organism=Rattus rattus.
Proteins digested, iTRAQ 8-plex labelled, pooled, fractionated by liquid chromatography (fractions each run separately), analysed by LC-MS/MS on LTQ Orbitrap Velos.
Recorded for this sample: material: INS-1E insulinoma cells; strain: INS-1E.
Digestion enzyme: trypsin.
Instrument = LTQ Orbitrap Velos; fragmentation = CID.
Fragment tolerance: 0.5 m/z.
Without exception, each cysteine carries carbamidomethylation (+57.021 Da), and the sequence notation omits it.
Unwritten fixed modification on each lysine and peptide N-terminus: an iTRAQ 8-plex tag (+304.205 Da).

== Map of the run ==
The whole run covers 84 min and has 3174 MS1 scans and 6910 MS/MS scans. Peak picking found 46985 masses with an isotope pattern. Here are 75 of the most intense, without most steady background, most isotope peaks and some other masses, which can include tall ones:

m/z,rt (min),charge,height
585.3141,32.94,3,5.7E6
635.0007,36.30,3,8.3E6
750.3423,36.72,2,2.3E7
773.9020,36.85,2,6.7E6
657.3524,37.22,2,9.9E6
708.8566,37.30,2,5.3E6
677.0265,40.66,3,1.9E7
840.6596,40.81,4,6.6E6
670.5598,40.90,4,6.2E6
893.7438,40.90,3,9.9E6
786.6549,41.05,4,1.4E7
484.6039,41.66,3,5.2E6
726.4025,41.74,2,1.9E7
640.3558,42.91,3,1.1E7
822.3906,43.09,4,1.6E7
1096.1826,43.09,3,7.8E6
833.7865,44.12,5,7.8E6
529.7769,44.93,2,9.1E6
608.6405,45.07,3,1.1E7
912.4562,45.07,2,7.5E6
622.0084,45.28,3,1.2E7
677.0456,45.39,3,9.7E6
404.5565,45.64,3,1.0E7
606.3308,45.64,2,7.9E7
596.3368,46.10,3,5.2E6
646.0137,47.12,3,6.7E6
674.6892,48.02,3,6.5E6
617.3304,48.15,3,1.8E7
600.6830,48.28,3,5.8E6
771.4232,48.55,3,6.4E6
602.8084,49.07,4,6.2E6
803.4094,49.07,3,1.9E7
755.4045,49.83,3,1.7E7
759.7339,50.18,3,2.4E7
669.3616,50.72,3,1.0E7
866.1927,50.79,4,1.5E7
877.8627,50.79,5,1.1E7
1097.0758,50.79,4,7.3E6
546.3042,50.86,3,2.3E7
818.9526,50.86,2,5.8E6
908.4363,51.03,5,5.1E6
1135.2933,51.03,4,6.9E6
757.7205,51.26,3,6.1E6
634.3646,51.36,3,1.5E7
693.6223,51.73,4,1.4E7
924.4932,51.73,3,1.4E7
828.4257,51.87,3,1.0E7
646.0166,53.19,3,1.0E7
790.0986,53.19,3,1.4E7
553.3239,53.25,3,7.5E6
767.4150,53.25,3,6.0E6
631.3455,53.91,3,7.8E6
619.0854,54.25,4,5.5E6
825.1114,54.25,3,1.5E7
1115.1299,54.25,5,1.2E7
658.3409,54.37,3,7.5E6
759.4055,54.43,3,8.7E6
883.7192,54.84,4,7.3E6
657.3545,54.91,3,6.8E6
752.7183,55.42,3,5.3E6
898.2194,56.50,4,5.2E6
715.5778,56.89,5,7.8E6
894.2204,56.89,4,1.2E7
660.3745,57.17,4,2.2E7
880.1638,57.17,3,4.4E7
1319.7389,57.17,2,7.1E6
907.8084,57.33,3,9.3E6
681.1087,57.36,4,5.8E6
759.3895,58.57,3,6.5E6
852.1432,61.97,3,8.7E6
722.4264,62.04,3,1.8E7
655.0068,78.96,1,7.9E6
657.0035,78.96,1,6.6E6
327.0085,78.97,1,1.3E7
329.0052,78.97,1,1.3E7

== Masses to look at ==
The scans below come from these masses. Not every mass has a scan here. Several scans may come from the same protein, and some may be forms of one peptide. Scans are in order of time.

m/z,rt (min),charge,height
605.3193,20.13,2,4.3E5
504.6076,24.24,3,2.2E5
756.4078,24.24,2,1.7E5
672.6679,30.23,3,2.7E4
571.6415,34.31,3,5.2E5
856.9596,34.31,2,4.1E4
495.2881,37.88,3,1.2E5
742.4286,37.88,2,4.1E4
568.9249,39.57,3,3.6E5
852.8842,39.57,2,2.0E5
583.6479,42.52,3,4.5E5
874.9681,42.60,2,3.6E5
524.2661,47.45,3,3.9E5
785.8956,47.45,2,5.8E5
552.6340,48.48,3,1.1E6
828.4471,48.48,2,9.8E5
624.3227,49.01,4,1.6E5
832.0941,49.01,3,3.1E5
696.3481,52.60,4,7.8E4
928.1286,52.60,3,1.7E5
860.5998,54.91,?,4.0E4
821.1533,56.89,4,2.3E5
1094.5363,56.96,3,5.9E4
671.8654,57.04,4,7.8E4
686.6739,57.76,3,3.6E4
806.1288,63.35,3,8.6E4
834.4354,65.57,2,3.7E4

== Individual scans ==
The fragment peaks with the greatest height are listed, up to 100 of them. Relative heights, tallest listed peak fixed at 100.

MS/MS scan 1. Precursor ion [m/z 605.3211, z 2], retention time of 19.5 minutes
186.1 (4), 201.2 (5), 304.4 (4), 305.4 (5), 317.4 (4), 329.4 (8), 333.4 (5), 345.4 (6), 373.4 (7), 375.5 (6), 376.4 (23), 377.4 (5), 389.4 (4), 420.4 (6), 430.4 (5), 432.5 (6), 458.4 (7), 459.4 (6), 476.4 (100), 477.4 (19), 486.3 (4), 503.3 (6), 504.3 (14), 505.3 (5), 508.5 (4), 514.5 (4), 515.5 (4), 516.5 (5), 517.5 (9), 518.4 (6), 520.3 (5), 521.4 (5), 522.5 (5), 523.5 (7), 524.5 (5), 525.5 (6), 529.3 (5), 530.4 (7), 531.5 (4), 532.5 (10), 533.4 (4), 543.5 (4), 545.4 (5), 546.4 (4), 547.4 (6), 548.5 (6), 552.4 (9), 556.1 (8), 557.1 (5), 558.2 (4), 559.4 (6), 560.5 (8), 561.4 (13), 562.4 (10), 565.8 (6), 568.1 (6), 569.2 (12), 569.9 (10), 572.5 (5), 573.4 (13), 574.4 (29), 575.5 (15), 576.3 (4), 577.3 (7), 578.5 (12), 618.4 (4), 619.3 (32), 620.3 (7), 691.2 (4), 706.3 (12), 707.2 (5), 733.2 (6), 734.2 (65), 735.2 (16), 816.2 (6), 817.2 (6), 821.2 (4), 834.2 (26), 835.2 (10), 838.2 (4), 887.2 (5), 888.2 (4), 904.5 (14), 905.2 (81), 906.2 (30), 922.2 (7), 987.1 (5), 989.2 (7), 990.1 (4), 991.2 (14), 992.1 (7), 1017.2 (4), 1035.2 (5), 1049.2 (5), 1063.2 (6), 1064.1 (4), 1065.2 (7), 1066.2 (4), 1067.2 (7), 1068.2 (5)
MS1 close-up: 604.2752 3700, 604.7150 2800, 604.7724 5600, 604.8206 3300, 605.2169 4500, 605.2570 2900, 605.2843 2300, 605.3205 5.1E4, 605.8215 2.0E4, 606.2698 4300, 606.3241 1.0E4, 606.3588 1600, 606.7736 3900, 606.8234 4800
Best match: AQDDSTLR [0.99]
Labelled peaks: 476.4 y4 | 734.2 b4 | 619.3 b3 | 834.2 y7 | 376.4 b1 | 477.4 y4 isotope | 735.2 b4 isotope | 504.3 b2 | 904.5 b6-H2O | 573.4 y5-H2O | 706.3 y6 | 835.2 y7 isotope | 620.3 b3 isotope | 505.3 b2 isotope | 707.2 y6 isotope | 377.4 b1 isotope | 486.3 b2-H2O | 821.2 b5

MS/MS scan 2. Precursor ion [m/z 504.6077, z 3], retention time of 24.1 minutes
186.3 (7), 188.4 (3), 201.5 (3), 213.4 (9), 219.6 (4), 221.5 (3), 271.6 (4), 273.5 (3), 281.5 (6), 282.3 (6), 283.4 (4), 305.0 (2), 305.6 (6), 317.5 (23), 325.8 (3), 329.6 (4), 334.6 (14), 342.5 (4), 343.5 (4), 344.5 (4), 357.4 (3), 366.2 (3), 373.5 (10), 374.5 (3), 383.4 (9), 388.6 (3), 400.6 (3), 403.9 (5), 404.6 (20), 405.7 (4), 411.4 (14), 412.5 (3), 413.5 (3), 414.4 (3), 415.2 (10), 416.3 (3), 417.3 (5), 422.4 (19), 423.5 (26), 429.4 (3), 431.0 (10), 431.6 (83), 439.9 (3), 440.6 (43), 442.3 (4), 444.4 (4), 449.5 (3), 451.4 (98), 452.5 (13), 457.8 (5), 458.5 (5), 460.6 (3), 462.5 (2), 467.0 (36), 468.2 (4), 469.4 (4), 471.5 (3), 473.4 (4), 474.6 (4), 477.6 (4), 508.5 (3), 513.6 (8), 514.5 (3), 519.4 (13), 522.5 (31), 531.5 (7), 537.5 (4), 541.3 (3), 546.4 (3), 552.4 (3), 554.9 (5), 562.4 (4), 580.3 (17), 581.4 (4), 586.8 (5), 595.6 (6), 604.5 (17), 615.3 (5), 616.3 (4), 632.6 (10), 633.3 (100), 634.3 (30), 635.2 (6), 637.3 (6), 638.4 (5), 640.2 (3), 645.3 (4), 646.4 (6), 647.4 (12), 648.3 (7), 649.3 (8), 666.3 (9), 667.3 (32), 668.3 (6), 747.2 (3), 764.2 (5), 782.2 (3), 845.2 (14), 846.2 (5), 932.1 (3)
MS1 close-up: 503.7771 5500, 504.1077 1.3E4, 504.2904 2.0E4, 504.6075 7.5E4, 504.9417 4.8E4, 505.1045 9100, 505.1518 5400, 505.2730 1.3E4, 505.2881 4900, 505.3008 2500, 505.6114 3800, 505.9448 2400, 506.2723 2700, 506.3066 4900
Best match: VDNPDSEK [0.99]
Labelled peaks: 633.3 b3 | 451.4 y1 | 440.6 y5++ | 467.0 b6++ | 667.3 y3 | 522.5 b7-H2O++ | 634.3 b3 isotope | 423.5 b5++ | 580.3 y2 | 845.2 b5 | 452.5 y1 isotope | 519.4 b2 | 668.3 y3 isotope | 846.2 b5 isotope | 581.4 y2 isotope

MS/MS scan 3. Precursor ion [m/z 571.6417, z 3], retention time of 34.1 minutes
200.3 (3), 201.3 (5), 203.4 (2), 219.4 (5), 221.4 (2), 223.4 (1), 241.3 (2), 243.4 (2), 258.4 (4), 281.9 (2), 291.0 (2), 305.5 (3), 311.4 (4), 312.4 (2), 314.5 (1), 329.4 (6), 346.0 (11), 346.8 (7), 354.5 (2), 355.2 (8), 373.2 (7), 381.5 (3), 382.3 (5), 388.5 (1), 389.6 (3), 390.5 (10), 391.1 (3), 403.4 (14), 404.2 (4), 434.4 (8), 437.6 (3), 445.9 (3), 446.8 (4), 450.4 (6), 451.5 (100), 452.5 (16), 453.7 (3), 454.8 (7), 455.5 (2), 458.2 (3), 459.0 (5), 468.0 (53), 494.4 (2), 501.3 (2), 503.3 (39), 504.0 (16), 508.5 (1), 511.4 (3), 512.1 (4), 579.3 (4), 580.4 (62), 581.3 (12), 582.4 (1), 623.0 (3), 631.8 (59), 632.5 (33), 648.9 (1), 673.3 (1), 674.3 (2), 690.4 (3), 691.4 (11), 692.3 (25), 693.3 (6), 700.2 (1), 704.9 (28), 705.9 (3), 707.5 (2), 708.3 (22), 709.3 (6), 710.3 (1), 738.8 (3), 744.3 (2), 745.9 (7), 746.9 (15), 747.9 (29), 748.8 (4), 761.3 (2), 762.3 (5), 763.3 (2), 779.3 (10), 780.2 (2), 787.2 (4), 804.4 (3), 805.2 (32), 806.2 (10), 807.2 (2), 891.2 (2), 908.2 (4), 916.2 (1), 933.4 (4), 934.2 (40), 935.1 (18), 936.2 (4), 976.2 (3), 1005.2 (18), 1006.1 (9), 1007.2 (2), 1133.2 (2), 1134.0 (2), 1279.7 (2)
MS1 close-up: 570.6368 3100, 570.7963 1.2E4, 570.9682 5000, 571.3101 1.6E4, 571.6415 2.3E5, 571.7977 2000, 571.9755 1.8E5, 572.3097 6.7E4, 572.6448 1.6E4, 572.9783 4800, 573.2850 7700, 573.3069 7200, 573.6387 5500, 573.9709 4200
Best match: EEEIEAQEK [0.99]
Labelled peaks: 451.5 y1 | 580.4 y2 | 631.8 b8++ | 468.0 b5++ | 934.2 b5 | 503.3 b6++ | 805.2 b4 | 692.3 b3 | 708.3 y3 | 935.1 b5 isotope | 1005.2 b6 | 452.5 y1 isotope | 403.4 b4++ | 581.3 y2 isotope | 691.4 y3-NH3 | 806.2 b4 isotope | 779.3 y4 | 390.5 y4++ | 1006.1 b6 isotope | 434.4 b1 or y1-NH3 | 454.8 y5++ | 709.3 y3 isotope | 693.3 b3 isotope | 908.2 y5 | 511.4 y6++ | 780.2 y4 isotope

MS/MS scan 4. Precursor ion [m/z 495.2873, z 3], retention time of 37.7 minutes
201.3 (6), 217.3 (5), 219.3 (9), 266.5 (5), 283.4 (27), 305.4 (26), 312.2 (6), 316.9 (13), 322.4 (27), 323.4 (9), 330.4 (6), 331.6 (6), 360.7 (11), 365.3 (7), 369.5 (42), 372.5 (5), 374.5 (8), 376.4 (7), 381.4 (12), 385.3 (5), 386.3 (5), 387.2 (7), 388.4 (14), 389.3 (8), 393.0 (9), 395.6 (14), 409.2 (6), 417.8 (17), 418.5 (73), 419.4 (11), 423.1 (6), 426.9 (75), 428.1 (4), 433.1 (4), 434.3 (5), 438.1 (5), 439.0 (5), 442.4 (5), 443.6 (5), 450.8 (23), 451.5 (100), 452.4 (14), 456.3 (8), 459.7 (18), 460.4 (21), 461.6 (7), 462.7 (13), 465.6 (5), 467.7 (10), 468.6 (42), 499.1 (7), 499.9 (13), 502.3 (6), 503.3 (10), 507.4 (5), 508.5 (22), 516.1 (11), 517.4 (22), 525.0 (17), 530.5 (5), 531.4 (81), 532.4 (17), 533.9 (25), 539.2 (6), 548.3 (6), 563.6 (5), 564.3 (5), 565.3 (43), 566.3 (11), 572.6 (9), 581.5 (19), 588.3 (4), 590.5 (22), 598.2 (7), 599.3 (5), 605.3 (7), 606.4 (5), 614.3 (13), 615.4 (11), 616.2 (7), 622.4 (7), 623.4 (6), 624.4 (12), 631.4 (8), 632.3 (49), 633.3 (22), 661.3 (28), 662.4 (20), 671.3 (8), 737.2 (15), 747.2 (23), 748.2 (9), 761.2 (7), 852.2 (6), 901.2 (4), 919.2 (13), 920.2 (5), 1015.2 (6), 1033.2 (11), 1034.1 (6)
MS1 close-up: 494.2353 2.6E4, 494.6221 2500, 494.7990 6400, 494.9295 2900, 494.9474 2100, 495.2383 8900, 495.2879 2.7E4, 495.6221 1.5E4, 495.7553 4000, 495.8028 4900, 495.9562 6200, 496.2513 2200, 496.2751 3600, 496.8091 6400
Best match: LLTDDGNK [0.90]
Labelled peaks: 451.5 y1 or b6-H2O++ | 531.4 b2 | 426.9 y5++ | 418.5 b1 | 632.3 b3 | 565.3 y2 | 369.5 y4++ | 533.9 y7++ | 747.2 b4 | 633.3 b3 isotope | 517.4 b7++ | 460.4 b6++ | 532.4 b2 isotope | 737.2 y4 | 614.3 b3-H2O | 566.3 y2 isotope | 419.4 b1 isotope | 503.3 a2 | 748.2 b4 isotope | 622.4 y3

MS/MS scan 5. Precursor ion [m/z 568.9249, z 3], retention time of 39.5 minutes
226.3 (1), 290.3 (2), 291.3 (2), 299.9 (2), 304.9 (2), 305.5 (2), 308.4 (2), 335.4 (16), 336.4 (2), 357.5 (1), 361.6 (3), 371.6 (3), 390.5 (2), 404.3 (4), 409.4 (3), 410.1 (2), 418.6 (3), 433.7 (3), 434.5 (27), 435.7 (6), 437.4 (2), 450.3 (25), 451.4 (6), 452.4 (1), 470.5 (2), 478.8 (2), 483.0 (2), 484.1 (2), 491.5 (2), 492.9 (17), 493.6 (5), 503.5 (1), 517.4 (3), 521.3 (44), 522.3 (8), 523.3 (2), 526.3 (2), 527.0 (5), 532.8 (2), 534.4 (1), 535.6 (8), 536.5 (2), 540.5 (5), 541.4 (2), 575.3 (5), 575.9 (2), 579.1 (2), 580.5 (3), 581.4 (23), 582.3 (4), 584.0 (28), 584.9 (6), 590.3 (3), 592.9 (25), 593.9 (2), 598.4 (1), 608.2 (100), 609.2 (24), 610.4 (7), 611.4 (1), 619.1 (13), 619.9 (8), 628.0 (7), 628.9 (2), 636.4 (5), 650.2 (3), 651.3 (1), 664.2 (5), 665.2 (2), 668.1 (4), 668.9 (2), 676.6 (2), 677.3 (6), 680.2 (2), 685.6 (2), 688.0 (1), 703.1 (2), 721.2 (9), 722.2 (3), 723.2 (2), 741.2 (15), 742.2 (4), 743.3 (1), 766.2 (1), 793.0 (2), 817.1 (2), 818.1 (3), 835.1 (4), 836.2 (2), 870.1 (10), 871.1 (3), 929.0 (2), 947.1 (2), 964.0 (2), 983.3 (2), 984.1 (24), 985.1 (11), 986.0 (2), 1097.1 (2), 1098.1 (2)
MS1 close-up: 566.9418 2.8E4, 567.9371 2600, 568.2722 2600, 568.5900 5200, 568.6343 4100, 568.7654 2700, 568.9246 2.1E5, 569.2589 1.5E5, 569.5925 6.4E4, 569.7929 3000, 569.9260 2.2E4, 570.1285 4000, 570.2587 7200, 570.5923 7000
Best match: EFCENLSADCR [0.99]
Labelled peaks: 608.2 y5 | 521.3 y4 | 584.0 b7-H2O++ | 434.5 b1 | 592.9 b7++ | 450.3 y3 | 609.2 y5 isotope | 581.4 b2 | 492.9 b5++ | 335.4 y2 | 741.2 b3 | 721.2 y6 | 522.3 y4 isotope | 451.4 y3 isotope | 435.7 b1 isotope | 636.4 y10++ | 582.3 b2 isotope | 742.2 b3 isotope | 722.2 y6 isotope | 304.9 y5++

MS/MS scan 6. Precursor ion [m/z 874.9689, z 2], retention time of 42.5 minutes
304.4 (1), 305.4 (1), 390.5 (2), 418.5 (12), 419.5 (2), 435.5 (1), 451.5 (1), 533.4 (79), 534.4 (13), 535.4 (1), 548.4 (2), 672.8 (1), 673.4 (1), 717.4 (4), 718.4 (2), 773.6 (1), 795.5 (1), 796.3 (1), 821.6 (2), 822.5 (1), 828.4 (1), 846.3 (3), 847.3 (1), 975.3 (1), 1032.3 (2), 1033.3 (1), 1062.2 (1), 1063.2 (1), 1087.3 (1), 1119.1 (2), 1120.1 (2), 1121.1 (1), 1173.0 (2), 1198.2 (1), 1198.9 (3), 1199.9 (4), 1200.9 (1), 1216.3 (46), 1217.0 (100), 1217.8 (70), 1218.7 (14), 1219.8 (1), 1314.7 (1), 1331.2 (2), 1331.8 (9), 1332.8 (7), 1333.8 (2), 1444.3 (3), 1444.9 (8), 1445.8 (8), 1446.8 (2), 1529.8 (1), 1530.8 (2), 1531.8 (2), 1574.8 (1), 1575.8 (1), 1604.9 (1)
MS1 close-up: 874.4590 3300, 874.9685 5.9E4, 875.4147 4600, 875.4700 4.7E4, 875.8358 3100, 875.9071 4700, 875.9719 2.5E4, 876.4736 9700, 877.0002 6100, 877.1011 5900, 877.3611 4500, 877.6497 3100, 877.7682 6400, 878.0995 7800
Best match: LDPGSEETQTLVR [0.99]
Labelled peaks: 1217.0 y11 | 533.4 b2 | 534.4 b2 isotope | 418.5 b1 | 1331.8 y12 | 1332.8 y12 isotope | 717.4 y6 | 846.3 y7 | 419.5 b1 isotope | 718.4 y6 isotope | 847.3 y7 isotope

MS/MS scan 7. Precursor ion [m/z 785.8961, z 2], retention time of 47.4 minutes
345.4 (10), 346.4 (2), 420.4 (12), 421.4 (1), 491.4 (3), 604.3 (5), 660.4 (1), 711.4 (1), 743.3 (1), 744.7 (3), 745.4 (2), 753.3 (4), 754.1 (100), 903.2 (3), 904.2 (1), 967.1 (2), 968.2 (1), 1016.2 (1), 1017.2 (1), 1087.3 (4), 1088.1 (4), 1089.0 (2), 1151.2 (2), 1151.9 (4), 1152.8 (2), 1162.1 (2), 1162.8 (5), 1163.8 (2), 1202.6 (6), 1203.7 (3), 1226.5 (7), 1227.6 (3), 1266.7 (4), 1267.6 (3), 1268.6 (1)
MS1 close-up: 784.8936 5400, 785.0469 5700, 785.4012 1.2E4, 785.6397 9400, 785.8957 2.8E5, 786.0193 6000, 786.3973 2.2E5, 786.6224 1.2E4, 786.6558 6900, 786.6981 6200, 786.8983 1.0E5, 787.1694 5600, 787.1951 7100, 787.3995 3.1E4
Best match: DAICM(ox)SLDGLR [0.90]
Labelled peaks: 420.4 b1 | 345.4 y3 | 1226.5 b8 | 604.3 b3 | 1227.6 b8 isotope | 491.4 b2 | 421.4 b1 isotope

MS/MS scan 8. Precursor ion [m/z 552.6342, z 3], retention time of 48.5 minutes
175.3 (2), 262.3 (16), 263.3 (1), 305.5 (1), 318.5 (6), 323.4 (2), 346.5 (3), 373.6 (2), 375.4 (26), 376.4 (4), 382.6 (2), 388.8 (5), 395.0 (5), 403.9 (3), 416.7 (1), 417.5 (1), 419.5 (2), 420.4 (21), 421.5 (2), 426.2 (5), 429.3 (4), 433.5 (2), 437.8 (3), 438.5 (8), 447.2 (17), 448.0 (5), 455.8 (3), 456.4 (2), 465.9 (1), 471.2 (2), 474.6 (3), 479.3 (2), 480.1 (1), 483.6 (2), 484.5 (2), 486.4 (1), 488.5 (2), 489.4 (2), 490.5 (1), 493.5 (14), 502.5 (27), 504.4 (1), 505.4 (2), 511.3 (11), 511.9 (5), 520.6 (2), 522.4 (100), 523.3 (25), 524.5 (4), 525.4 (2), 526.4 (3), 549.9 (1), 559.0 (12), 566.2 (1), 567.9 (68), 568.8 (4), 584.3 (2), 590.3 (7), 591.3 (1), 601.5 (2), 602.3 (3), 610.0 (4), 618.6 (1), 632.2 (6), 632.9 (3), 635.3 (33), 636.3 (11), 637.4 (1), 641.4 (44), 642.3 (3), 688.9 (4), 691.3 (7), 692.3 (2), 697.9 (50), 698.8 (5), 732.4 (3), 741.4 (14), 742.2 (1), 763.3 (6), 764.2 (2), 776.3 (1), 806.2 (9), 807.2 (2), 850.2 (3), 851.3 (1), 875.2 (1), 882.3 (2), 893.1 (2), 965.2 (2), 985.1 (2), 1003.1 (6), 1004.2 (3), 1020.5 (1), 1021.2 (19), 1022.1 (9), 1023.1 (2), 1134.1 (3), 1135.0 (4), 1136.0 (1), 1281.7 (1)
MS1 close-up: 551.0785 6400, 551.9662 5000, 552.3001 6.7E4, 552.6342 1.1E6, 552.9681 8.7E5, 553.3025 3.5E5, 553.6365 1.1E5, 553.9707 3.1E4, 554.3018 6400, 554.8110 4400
Best match: DLGTDSQIFISR [0.99]
Labelled peaks: 522.4 y4 | 567.9 b8++ | 697.9 b10++ | 641.4 b9++ | 635.3 y5 | 502.5 b7-H2O++ | 375.4 y3 | 523.3 y4 isotope | 420.4 b1 | 447.2 b6++ | 262.3 y2 | 741.4 b11++ | 559.0 b8-H2O++ | 511.3 b7++ | 636.3 y5 isotope | 806.2 b5 | 438.5 b6-H2O++ | 590.3 b3 | 691.3 b4 | 763.3 y6 | 376.4 y3 isotope | 807.2 b5 isotope | 421.5 b1 isotope | 764.2 y6 isotope | 175.3 y1 | 692.3 b4 isotope | 591.3 b3 isotope

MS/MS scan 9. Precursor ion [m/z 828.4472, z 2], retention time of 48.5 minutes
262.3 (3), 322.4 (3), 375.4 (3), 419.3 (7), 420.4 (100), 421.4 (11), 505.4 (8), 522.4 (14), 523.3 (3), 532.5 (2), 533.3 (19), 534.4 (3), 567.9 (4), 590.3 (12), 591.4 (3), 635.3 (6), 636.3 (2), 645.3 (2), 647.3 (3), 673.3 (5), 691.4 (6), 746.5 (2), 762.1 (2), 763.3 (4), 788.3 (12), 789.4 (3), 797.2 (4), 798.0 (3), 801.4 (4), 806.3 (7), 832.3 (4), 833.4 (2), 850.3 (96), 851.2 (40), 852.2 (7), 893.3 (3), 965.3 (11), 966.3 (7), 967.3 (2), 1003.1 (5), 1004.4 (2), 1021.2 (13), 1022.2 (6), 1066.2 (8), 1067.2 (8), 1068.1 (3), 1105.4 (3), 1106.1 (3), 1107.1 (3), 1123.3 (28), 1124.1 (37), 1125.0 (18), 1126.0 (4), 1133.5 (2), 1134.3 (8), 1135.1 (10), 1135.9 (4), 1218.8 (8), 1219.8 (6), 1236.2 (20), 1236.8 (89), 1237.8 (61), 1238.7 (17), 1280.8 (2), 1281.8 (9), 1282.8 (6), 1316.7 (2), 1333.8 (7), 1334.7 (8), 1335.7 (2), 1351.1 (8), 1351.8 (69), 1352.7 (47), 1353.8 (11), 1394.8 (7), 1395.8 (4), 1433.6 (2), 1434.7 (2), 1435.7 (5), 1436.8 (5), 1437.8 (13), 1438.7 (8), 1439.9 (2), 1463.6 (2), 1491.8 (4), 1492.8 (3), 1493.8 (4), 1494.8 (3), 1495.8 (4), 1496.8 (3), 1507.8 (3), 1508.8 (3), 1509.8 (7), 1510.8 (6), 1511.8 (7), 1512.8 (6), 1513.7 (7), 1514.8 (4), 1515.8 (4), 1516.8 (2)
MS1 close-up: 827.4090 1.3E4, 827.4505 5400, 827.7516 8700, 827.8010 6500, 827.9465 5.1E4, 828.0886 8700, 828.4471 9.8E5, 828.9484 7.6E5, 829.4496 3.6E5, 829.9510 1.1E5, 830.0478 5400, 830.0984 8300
The same neutral mass as scan 8, in a different charge state and at about the same time. Shared peaks include that scan's b1, b3, b4, b5, y2, y4, y5 and y6.
Best match: DLGTDSQIFISR [0.99]
Labelled peaks: 420.4 b1 | 850.3 y7 | 1236.8 y11 | 1237.8 y11 isotope | 851.2 y7 isotope | 1123.3 y10 | 533.3 b2 | 522.4 y4 | 788.3 b5-H2O | 590.3 b3 | 421.4 b1 isotope | 965.3 y8 | 1281.8 b9 | 1134.3 b8 | 1066.2 y9 | 966.3 y8 isotope | 806.3 b5 | 1394.8 b10 | 1282.8 b9 isotope | 635.3 y5 | 691.4 b4 | 673.3 b4-H2O | 763.3 y6 | 1395.8 b10 isotope | 523.3 y4 isotope | 534.4 b2 isotope | 789.4 b5-H2O isotope | 591.4 b3 isotope | 262.3 y2 | 636.3 y5 isotope | 1004.4 b7-NH3 | 746.5 y6-NH3

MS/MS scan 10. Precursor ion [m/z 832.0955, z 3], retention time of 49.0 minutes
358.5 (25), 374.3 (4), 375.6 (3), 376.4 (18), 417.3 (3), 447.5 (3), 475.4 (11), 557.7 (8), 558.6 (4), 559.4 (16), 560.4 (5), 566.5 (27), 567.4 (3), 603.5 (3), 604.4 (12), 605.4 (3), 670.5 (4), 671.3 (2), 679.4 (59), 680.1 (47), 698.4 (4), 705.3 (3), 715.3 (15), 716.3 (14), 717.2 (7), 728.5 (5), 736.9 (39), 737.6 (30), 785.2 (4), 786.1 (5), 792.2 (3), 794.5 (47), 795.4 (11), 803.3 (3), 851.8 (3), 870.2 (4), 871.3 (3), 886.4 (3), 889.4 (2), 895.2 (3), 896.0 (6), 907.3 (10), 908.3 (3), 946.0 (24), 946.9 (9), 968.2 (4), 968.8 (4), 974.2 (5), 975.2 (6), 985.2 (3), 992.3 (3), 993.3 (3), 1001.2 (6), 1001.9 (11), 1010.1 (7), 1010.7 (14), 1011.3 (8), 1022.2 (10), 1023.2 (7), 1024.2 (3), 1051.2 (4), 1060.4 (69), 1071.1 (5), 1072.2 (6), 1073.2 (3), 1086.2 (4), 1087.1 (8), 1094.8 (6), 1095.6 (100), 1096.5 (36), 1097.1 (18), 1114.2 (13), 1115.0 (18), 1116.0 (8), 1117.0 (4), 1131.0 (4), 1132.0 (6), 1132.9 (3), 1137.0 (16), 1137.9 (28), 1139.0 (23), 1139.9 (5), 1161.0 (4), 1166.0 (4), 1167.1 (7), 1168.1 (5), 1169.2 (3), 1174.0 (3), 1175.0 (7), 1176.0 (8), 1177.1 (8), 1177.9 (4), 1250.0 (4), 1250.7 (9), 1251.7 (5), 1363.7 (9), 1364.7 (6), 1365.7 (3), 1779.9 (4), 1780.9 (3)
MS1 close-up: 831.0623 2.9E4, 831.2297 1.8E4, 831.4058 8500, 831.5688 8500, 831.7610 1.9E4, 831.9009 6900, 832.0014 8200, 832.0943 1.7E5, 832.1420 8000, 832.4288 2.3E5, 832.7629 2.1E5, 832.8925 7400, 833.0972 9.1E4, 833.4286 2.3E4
Best match: AVETSDDDLIPFGDRPTVSR [0.99]
Labelled peaks: 1060.4 y19++ | 679.4 y12++ | 794.5 y14++ | 736.9 y13++ | 566.5 y10++ | 358.5 y6++ | 946.0 y17++ | 376.4 b1 | 559.4 y5 | 715.3 y6 | 1010.7 y18++ | 604.4 b3 | 1001.9 y18-H2O++ or y18-NH3++ | 475.4 b2 | 907.3 b6 | 1363.7 b10 | 1250.7 b9 | 557.7 y10-H2O++ or y10-NH3++ | 1364.7 b10 isotope | 1251.7 b9 isotope | 560.4 y5 isotope | 1779.9 b14 | 1780.9 b14 isotope | 605.4 b3 isotope | 908.3 b6 isotope | 705.3 b4

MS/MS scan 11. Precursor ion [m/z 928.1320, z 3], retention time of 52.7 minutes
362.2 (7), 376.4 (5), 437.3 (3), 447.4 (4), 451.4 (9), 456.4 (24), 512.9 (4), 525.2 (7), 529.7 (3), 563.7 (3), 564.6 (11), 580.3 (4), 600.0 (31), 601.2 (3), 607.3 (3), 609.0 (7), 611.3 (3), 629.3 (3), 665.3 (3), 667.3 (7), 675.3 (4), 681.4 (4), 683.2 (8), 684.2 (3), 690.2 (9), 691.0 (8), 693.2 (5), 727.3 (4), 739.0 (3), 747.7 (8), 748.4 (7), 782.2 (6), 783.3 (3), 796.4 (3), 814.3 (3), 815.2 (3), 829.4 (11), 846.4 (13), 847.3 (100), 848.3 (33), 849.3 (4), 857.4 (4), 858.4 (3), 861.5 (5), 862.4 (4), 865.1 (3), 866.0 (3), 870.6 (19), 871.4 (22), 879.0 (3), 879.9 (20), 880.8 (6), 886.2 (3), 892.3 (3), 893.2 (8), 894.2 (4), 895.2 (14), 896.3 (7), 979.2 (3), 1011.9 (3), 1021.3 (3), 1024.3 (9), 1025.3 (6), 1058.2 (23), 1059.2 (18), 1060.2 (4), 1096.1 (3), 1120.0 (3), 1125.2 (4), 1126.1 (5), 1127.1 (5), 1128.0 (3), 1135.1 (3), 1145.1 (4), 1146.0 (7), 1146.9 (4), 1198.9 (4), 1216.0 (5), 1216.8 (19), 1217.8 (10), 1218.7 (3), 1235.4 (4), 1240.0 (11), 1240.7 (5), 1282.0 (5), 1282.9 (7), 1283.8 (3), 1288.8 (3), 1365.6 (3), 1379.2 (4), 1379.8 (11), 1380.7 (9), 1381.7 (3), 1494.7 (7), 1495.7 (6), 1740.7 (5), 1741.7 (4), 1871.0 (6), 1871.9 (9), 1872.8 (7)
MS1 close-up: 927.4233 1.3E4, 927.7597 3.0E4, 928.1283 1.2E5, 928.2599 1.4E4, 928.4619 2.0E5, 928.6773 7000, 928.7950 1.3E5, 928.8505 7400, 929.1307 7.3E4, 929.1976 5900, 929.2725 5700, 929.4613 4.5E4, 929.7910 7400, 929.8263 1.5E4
Best match: AAGYDLYSAYDYTIPSM(ox)EK [0.99]
Labelled peaks: 600.0 b9-H2O++ | 456.4 y5++ | 1058.2 y15++ or b7 | 879.9 b13++ | 1216.8 b9 | 895.2 b6 | 1379.8 b10 | 829.4 b12++ | 1217.8 b9 isotope | 1024.3 y6 | 1871.9 b14 | 451.4 y1 | 1380.7 b10 isotope | 690.2 b10++ | 1872.8 b14 isotope | 1494.7 b11 | 896.3 b6 isotope | 609.0 b9++ | 667.3 b4 | 1025.3 y6 isotope | 1495.7 b11 isotope | 782.2 b5 | 376.4 b1 | 580.3 y2 | 727.3 y3 | 447.4 b2 | 814.3 y4 | 783.3 b5 isotope | 796.4 y4-H2O | 1288.8 y8

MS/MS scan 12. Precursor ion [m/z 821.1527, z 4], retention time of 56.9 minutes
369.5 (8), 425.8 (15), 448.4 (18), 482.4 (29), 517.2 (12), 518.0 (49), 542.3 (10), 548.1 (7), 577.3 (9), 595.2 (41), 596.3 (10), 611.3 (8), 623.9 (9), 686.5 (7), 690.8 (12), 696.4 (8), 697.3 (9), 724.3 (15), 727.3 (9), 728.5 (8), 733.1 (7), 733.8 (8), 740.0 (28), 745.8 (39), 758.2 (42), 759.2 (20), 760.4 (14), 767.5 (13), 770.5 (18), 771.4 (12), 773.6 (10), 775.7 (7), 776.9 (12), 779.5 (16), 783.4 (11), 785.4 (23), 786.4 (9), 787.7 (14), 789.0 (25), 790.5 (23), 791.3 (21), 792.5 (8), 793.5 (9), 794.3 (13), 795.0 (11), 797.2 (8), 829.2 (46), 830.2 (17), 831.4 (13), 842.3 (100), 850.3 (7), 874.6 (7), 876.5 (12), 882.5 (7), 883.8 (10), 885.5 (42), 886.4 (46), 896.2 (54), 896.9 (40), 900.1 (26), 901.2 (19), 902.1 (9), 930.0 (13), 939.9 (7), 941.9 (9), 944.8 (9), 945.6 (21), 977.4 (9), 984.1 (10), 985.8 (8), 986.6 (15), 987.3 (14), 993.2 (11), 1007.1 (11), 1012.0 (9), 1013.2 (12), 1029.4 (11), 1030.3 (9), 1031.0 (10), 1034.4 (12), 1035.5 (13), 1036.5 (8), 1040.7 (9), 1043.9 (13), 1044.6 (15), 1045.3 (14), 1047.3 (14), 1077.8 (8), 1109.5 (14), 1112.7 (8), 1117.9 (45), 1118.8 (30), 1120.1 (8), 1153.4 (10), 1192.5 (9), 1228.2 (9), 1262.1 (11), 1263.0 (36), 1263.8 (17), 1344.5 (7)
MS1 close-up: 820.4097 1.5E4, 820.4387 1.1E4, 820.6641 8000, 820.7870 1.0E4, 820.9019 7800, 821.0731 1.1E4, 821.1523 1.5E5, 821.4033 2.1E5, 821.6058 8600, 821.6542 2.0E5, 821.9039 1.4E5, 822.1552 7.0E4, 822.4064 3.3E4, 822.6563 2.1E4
Best match: KLLAPDM(ox)FTESDDM(ox)FAAYFDSAR [0.99]
Labelled peaks: 518.0 b4++ | 886.4 b10++ | 829.2 y7 | 1117.9 b14++ | 758.2 y6 | 595.2 y5 | 1263.0 b17++ | 482.4 b3++ | 900.1 y8 | 759.2 y6 isotope | 901.2 y8 isotope | 830.2 y7 isotope | 425.8 b2++ | 1044.6 b13++ | 1047.3 y9 | 1034.4 b4 | 596.3 y5 isotope | 944.8 y16++ | 697.3 b7++ | 623.9 b6++ | 850.3 b2 | 1344.5 b18++ | 882.5 y8-H2O

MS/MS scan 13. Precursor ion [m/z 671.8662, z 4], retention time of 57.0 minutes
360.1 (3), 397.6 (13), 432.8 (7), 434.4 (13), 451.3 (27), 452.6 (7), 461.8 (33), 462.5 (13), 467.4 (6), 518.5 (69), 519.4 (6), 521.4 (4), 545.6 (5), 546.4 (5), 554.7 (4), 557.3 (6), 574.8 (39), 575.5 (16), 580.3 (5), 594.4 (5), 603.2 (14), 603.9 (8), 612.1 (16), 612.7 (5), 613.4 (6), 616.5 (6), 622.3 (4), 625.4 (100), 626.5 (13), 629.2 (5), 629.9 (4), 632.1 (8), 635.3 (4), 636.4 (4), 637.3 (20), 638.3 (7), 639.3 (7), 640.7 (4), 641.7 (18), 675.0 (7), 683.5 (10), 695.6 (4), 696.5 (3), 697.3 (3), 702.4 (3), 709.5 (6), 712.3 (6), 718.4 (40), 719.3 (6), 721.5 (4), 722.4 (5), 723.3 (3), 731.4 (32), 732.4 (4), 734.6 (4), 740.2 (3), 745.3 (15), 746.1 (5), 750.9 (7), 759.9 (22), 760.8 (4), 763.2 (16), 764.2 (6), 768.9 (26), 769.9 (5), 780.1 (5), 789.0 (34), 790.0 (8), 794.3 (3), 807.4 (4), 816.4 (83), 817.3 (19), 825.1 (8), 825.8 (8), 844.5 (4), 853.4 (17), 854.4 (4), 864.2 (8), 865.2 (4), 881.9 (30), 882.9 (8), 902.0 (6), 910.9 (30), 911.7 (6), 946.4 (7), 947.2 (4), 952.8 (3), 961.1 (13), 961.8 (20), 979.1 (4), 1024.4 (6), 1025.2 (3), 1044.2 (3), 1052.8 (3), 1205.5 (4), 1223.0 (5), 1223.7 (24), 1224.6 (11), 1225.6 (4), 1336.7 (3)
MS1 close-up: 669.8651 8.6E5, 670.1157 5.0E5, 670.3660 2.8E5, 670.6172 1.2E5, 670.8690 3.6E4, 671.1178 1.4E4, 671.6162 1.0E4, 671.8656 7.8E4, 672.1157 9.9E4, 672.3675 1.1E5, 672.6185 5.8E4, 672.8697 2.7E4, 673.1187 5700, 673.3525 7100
Best match: ESELTDEDIVTILERGEK [0.99]
Labelled peaks: 625.4 y8++ | 816.4 b12-H2O++ | 518.5 y6++ | 718.4 b10++ | 574.8 y7++ | 789.0 y11++ | 461.8 y5++ | 731.4 y10++ | 910.9 y13++ | 881.9 b13++ | 451.3 y1 | 768.9 b11++ | 1223.7 b8 | 759.9 b11-H2O++ | 961.8 y14++ | 637.3 y3 | 641.7 y14+++ | 853.4 y12++ | 763.2 b4 | 745.3 b4-H2O or y17-H2O+++ | 397.6 y4++ | 434.4 b1 or y1-NH3 | 1224.6 b8 isotope | 675.0 y9++ | 638.3 y3 isotope | 764.2 b4 isotope | 580.3 y2 | 521.4 b2 | 622.3 a3 | 1336.7 b9

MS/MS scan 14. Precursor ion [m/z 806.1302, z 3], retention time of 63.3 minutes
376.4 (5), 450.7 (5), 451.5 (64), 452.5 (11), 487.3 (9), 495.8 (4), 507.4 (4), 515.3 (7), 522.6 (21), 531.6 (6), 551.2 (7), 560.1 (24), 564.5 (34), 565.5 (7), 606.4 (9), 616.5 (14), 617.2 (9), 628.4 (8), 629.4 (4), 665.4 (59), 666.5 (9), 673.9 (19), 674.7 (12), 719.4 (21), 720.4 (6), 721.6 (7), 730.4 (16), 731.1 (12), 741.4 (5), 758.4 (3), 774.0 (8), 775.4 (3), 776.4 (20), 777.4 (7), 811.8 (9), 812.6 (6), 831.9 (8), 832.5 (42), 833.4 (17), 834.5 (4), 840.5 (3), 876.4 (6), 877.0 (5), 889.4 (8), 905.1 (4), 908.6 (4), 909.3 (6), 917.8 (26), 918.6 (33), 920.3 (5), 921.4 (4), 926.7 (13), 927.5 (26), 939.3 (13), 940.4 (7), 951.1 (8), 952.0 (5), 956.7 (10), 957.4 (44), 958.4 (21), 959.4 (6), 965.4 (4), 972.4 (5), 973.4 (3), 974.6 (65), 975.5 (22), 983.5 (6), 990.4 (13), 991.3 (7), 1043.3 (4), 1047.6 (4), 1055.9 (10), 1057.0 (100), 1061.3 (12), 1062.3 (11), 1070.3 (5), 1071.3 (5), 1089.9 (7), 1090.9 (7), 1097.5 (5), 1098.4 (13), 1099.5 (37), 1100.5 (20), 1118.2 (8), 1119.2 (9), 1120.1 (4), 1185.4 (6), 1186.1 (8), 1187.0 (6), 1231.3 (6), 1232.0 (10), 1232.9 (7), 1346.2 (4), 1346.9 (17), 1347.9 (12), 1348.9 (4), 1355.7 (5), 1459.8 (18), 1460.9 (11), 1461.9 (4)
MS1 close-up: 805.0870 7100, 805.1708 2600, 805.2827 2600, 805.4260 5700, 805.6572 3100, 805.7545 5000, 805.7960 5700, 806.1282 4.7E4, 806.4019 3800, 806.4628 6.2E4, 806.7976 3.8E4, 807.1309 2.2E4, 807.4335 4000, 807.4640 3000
Best match: SDVLLGTAGLDIYETLK [0.99]
Labelled peaks: 974.6 b16-H2O++ | 451.5 y1 | 665.4 y3 | 957.4 y5 | 832.5 b5 | 564.5 y2 | 927.5 b15++ | 560.1 b9++ | 958.4 y5 isotope | 719.4 b4 | 776.4 y4-H2O | 673.9 b11++ | 1459.8 b12 | 1346.9 b11 | 833.4 b5 isotope | 730.4 b12++ | 616.5 b10++ | 990.4 b7 | 1347.9 b11 isotope | 1460.9 b12 isotope | 452.5 y1 isotope | 811.8 b13++ | 606.4 b3 | 666.5 y3 isotope | 889.4 b6 | 991.3 b7 isotope | 565.5 y2 isotope | 720.4 b4 isotope | 1355.7 y9 | 507.4 b2

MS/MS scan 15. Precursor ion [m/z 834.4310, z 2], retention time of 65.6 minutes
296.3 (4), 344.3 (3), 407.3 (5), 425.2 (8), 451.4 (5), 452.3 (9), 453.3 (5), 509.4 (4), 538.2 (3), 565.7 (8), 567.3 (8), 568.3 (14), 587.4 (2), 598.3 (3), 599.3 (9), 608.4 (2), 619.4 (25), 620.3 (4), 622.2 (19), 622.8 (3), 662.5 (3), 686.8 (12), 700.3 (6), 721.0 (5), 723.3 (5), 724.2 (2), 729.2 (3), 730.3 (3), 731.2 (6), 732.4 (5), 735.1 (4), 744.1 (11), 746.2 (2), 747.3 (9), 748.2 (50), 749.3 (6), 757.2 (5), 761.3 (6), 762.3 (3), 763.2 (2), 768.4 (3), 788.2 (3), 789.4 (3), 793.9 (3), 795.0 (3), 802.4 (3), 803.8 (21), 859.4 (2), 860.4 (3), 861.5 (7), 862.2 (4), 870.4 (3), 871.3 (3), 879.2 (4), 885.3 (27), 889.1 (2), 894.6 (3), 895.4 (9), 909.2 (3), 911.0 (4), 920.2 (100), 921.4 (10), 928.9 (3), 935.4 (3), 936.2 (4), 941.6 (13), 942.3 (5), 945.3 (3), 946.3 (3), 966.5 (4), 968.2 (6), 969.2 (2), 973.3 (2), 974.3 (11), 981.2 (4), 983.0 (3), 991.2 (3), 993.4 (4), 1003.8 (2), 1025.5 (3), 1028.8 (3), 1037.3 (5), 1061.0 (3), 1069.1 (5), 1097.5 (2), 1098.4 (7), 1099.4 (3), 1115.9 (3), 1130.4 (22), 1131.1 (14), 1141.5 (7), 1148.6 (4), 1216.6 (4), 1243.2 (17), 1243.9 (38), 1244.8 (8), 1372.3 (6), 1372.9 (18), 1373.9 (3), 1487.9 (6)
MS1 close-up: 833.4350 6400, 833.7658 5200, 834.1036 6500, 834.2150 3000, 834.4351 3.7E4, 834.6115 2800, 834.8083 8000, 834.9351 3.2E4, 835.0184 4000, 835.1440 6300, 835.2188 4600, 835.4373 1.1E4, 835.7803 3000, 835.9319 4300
Best match: FFTGYPLIENY [0.99]
Labelled peaks: 920.2 b5 | 748.2 y6 | 1243.9 b8 | 1130.4 b7 | 1372.9 b9 | 452.3 b1 | 599.3 b2 | 1244.8 b8 isotope | 425.2 y3 | 700.3 b3 | 749.3 y6 isotope | 757.2 b4 | 1216.6 y10 | 538.2 y4 | 730.3 y6-H2O | 1373.9 b9 isotope

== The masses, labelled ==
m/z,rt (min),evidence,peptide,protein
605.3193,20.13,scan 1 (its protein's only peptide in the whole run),AQDDSTLR,Ppp1r13l (rests on one peptide)
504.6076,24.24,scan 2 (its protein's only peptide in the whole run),VDNPDSEK,Nup54 (rests on one peptide)
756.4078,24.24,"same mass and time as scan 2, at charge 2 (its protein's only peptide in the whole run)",VDNPDSEK,Nup54 (rests on one peptide)
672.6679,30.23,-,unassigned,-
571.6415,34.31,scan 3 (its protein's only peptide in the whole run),EEEIEAQEK,Dnajc8 (rests on one peptide)
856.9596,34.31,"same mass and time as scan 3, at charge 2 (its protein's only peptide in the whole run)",EEEIEAQEK,Dnajc8 (rests on one peptide)
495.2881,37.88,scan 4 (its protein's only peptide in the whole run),LLTDDGNK,Psmd2 (rests on one peptide)
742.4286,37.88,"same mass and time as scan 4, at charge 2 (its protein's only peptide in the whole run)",LLTDDGNK,Psmd2 (rests on one peptide)
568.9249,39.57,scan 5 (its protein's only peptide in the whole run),EFCENLSADCR,Ppp2r1a (rests on one peptide)
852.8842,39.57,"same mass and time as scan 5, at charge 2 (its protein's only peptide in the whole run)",EFCENLSADCR,Ppp2r1a (rests on one peptide)
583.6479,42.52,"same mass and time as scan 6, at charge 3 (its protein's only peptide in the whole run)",LDPGSEETQTLVR,Eef1g (rests on one peptide)
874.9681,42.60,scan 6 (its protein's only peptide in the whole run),LDPGSEETQTLVR,Eef1g (rests on one peptide)
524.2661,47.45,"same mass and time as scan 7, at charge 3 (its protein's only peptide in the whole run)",DAICM(ox)SLDGLR,Arfgef3 (rests on one peptide)
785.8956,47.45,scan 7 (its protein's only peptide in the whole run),DAICM(ox)SLDGLR,Arfgef3 (rests on one peptide)
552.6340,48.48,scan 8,DLGTDSQIFISR,Gdi2
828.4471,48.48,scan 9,DLGTDSQIFISR,Gdi2
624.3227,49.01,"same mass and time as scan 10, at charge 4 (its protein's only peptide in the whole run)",AVETSDDDLIPFGDRPTVSR,Rc3h1 (rests on one peptide)
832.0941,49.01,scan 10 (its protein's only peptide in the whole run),AVETSDDDLIPFGDRPTVSR,Rc3h1 (rests on one peptide)
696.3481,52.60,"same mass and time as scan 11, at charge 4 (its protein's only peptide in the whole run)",AAGYDLYSAYDYTIPSM(ox)EK,Dut (rests on one peptide)
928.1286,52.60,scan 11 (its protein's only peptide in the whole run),AAGYDLYSAYDYTIPSM(ox)EK,Dut (rests on one peptide)
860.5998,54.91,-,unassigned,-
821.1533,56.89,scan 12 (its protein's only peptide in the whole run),KLLAPDM(ox)FTESDDM(ox)FAAYFDSAR,Prp4k (rests on one peptide)
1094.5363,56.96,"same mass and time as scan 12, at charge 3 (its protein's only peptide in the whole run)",KLLAPDM(ox)FTESDDM(ox)FAAYFDSAR,Prp4k (rests on one peptide)
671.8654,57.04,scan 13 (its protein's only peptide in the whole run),ESELTDEDIVTILERGEK,Smarca1 (rests on one peptide)
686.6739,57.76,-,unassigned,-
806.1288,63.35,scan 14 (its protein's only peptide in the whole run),SDVLLGTAGLDIYETLK,Itch (rests on one peptide)
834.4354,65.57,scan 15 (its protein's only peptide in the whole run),FFTGYPLIENY,B3galnt1 (rests on one peptide)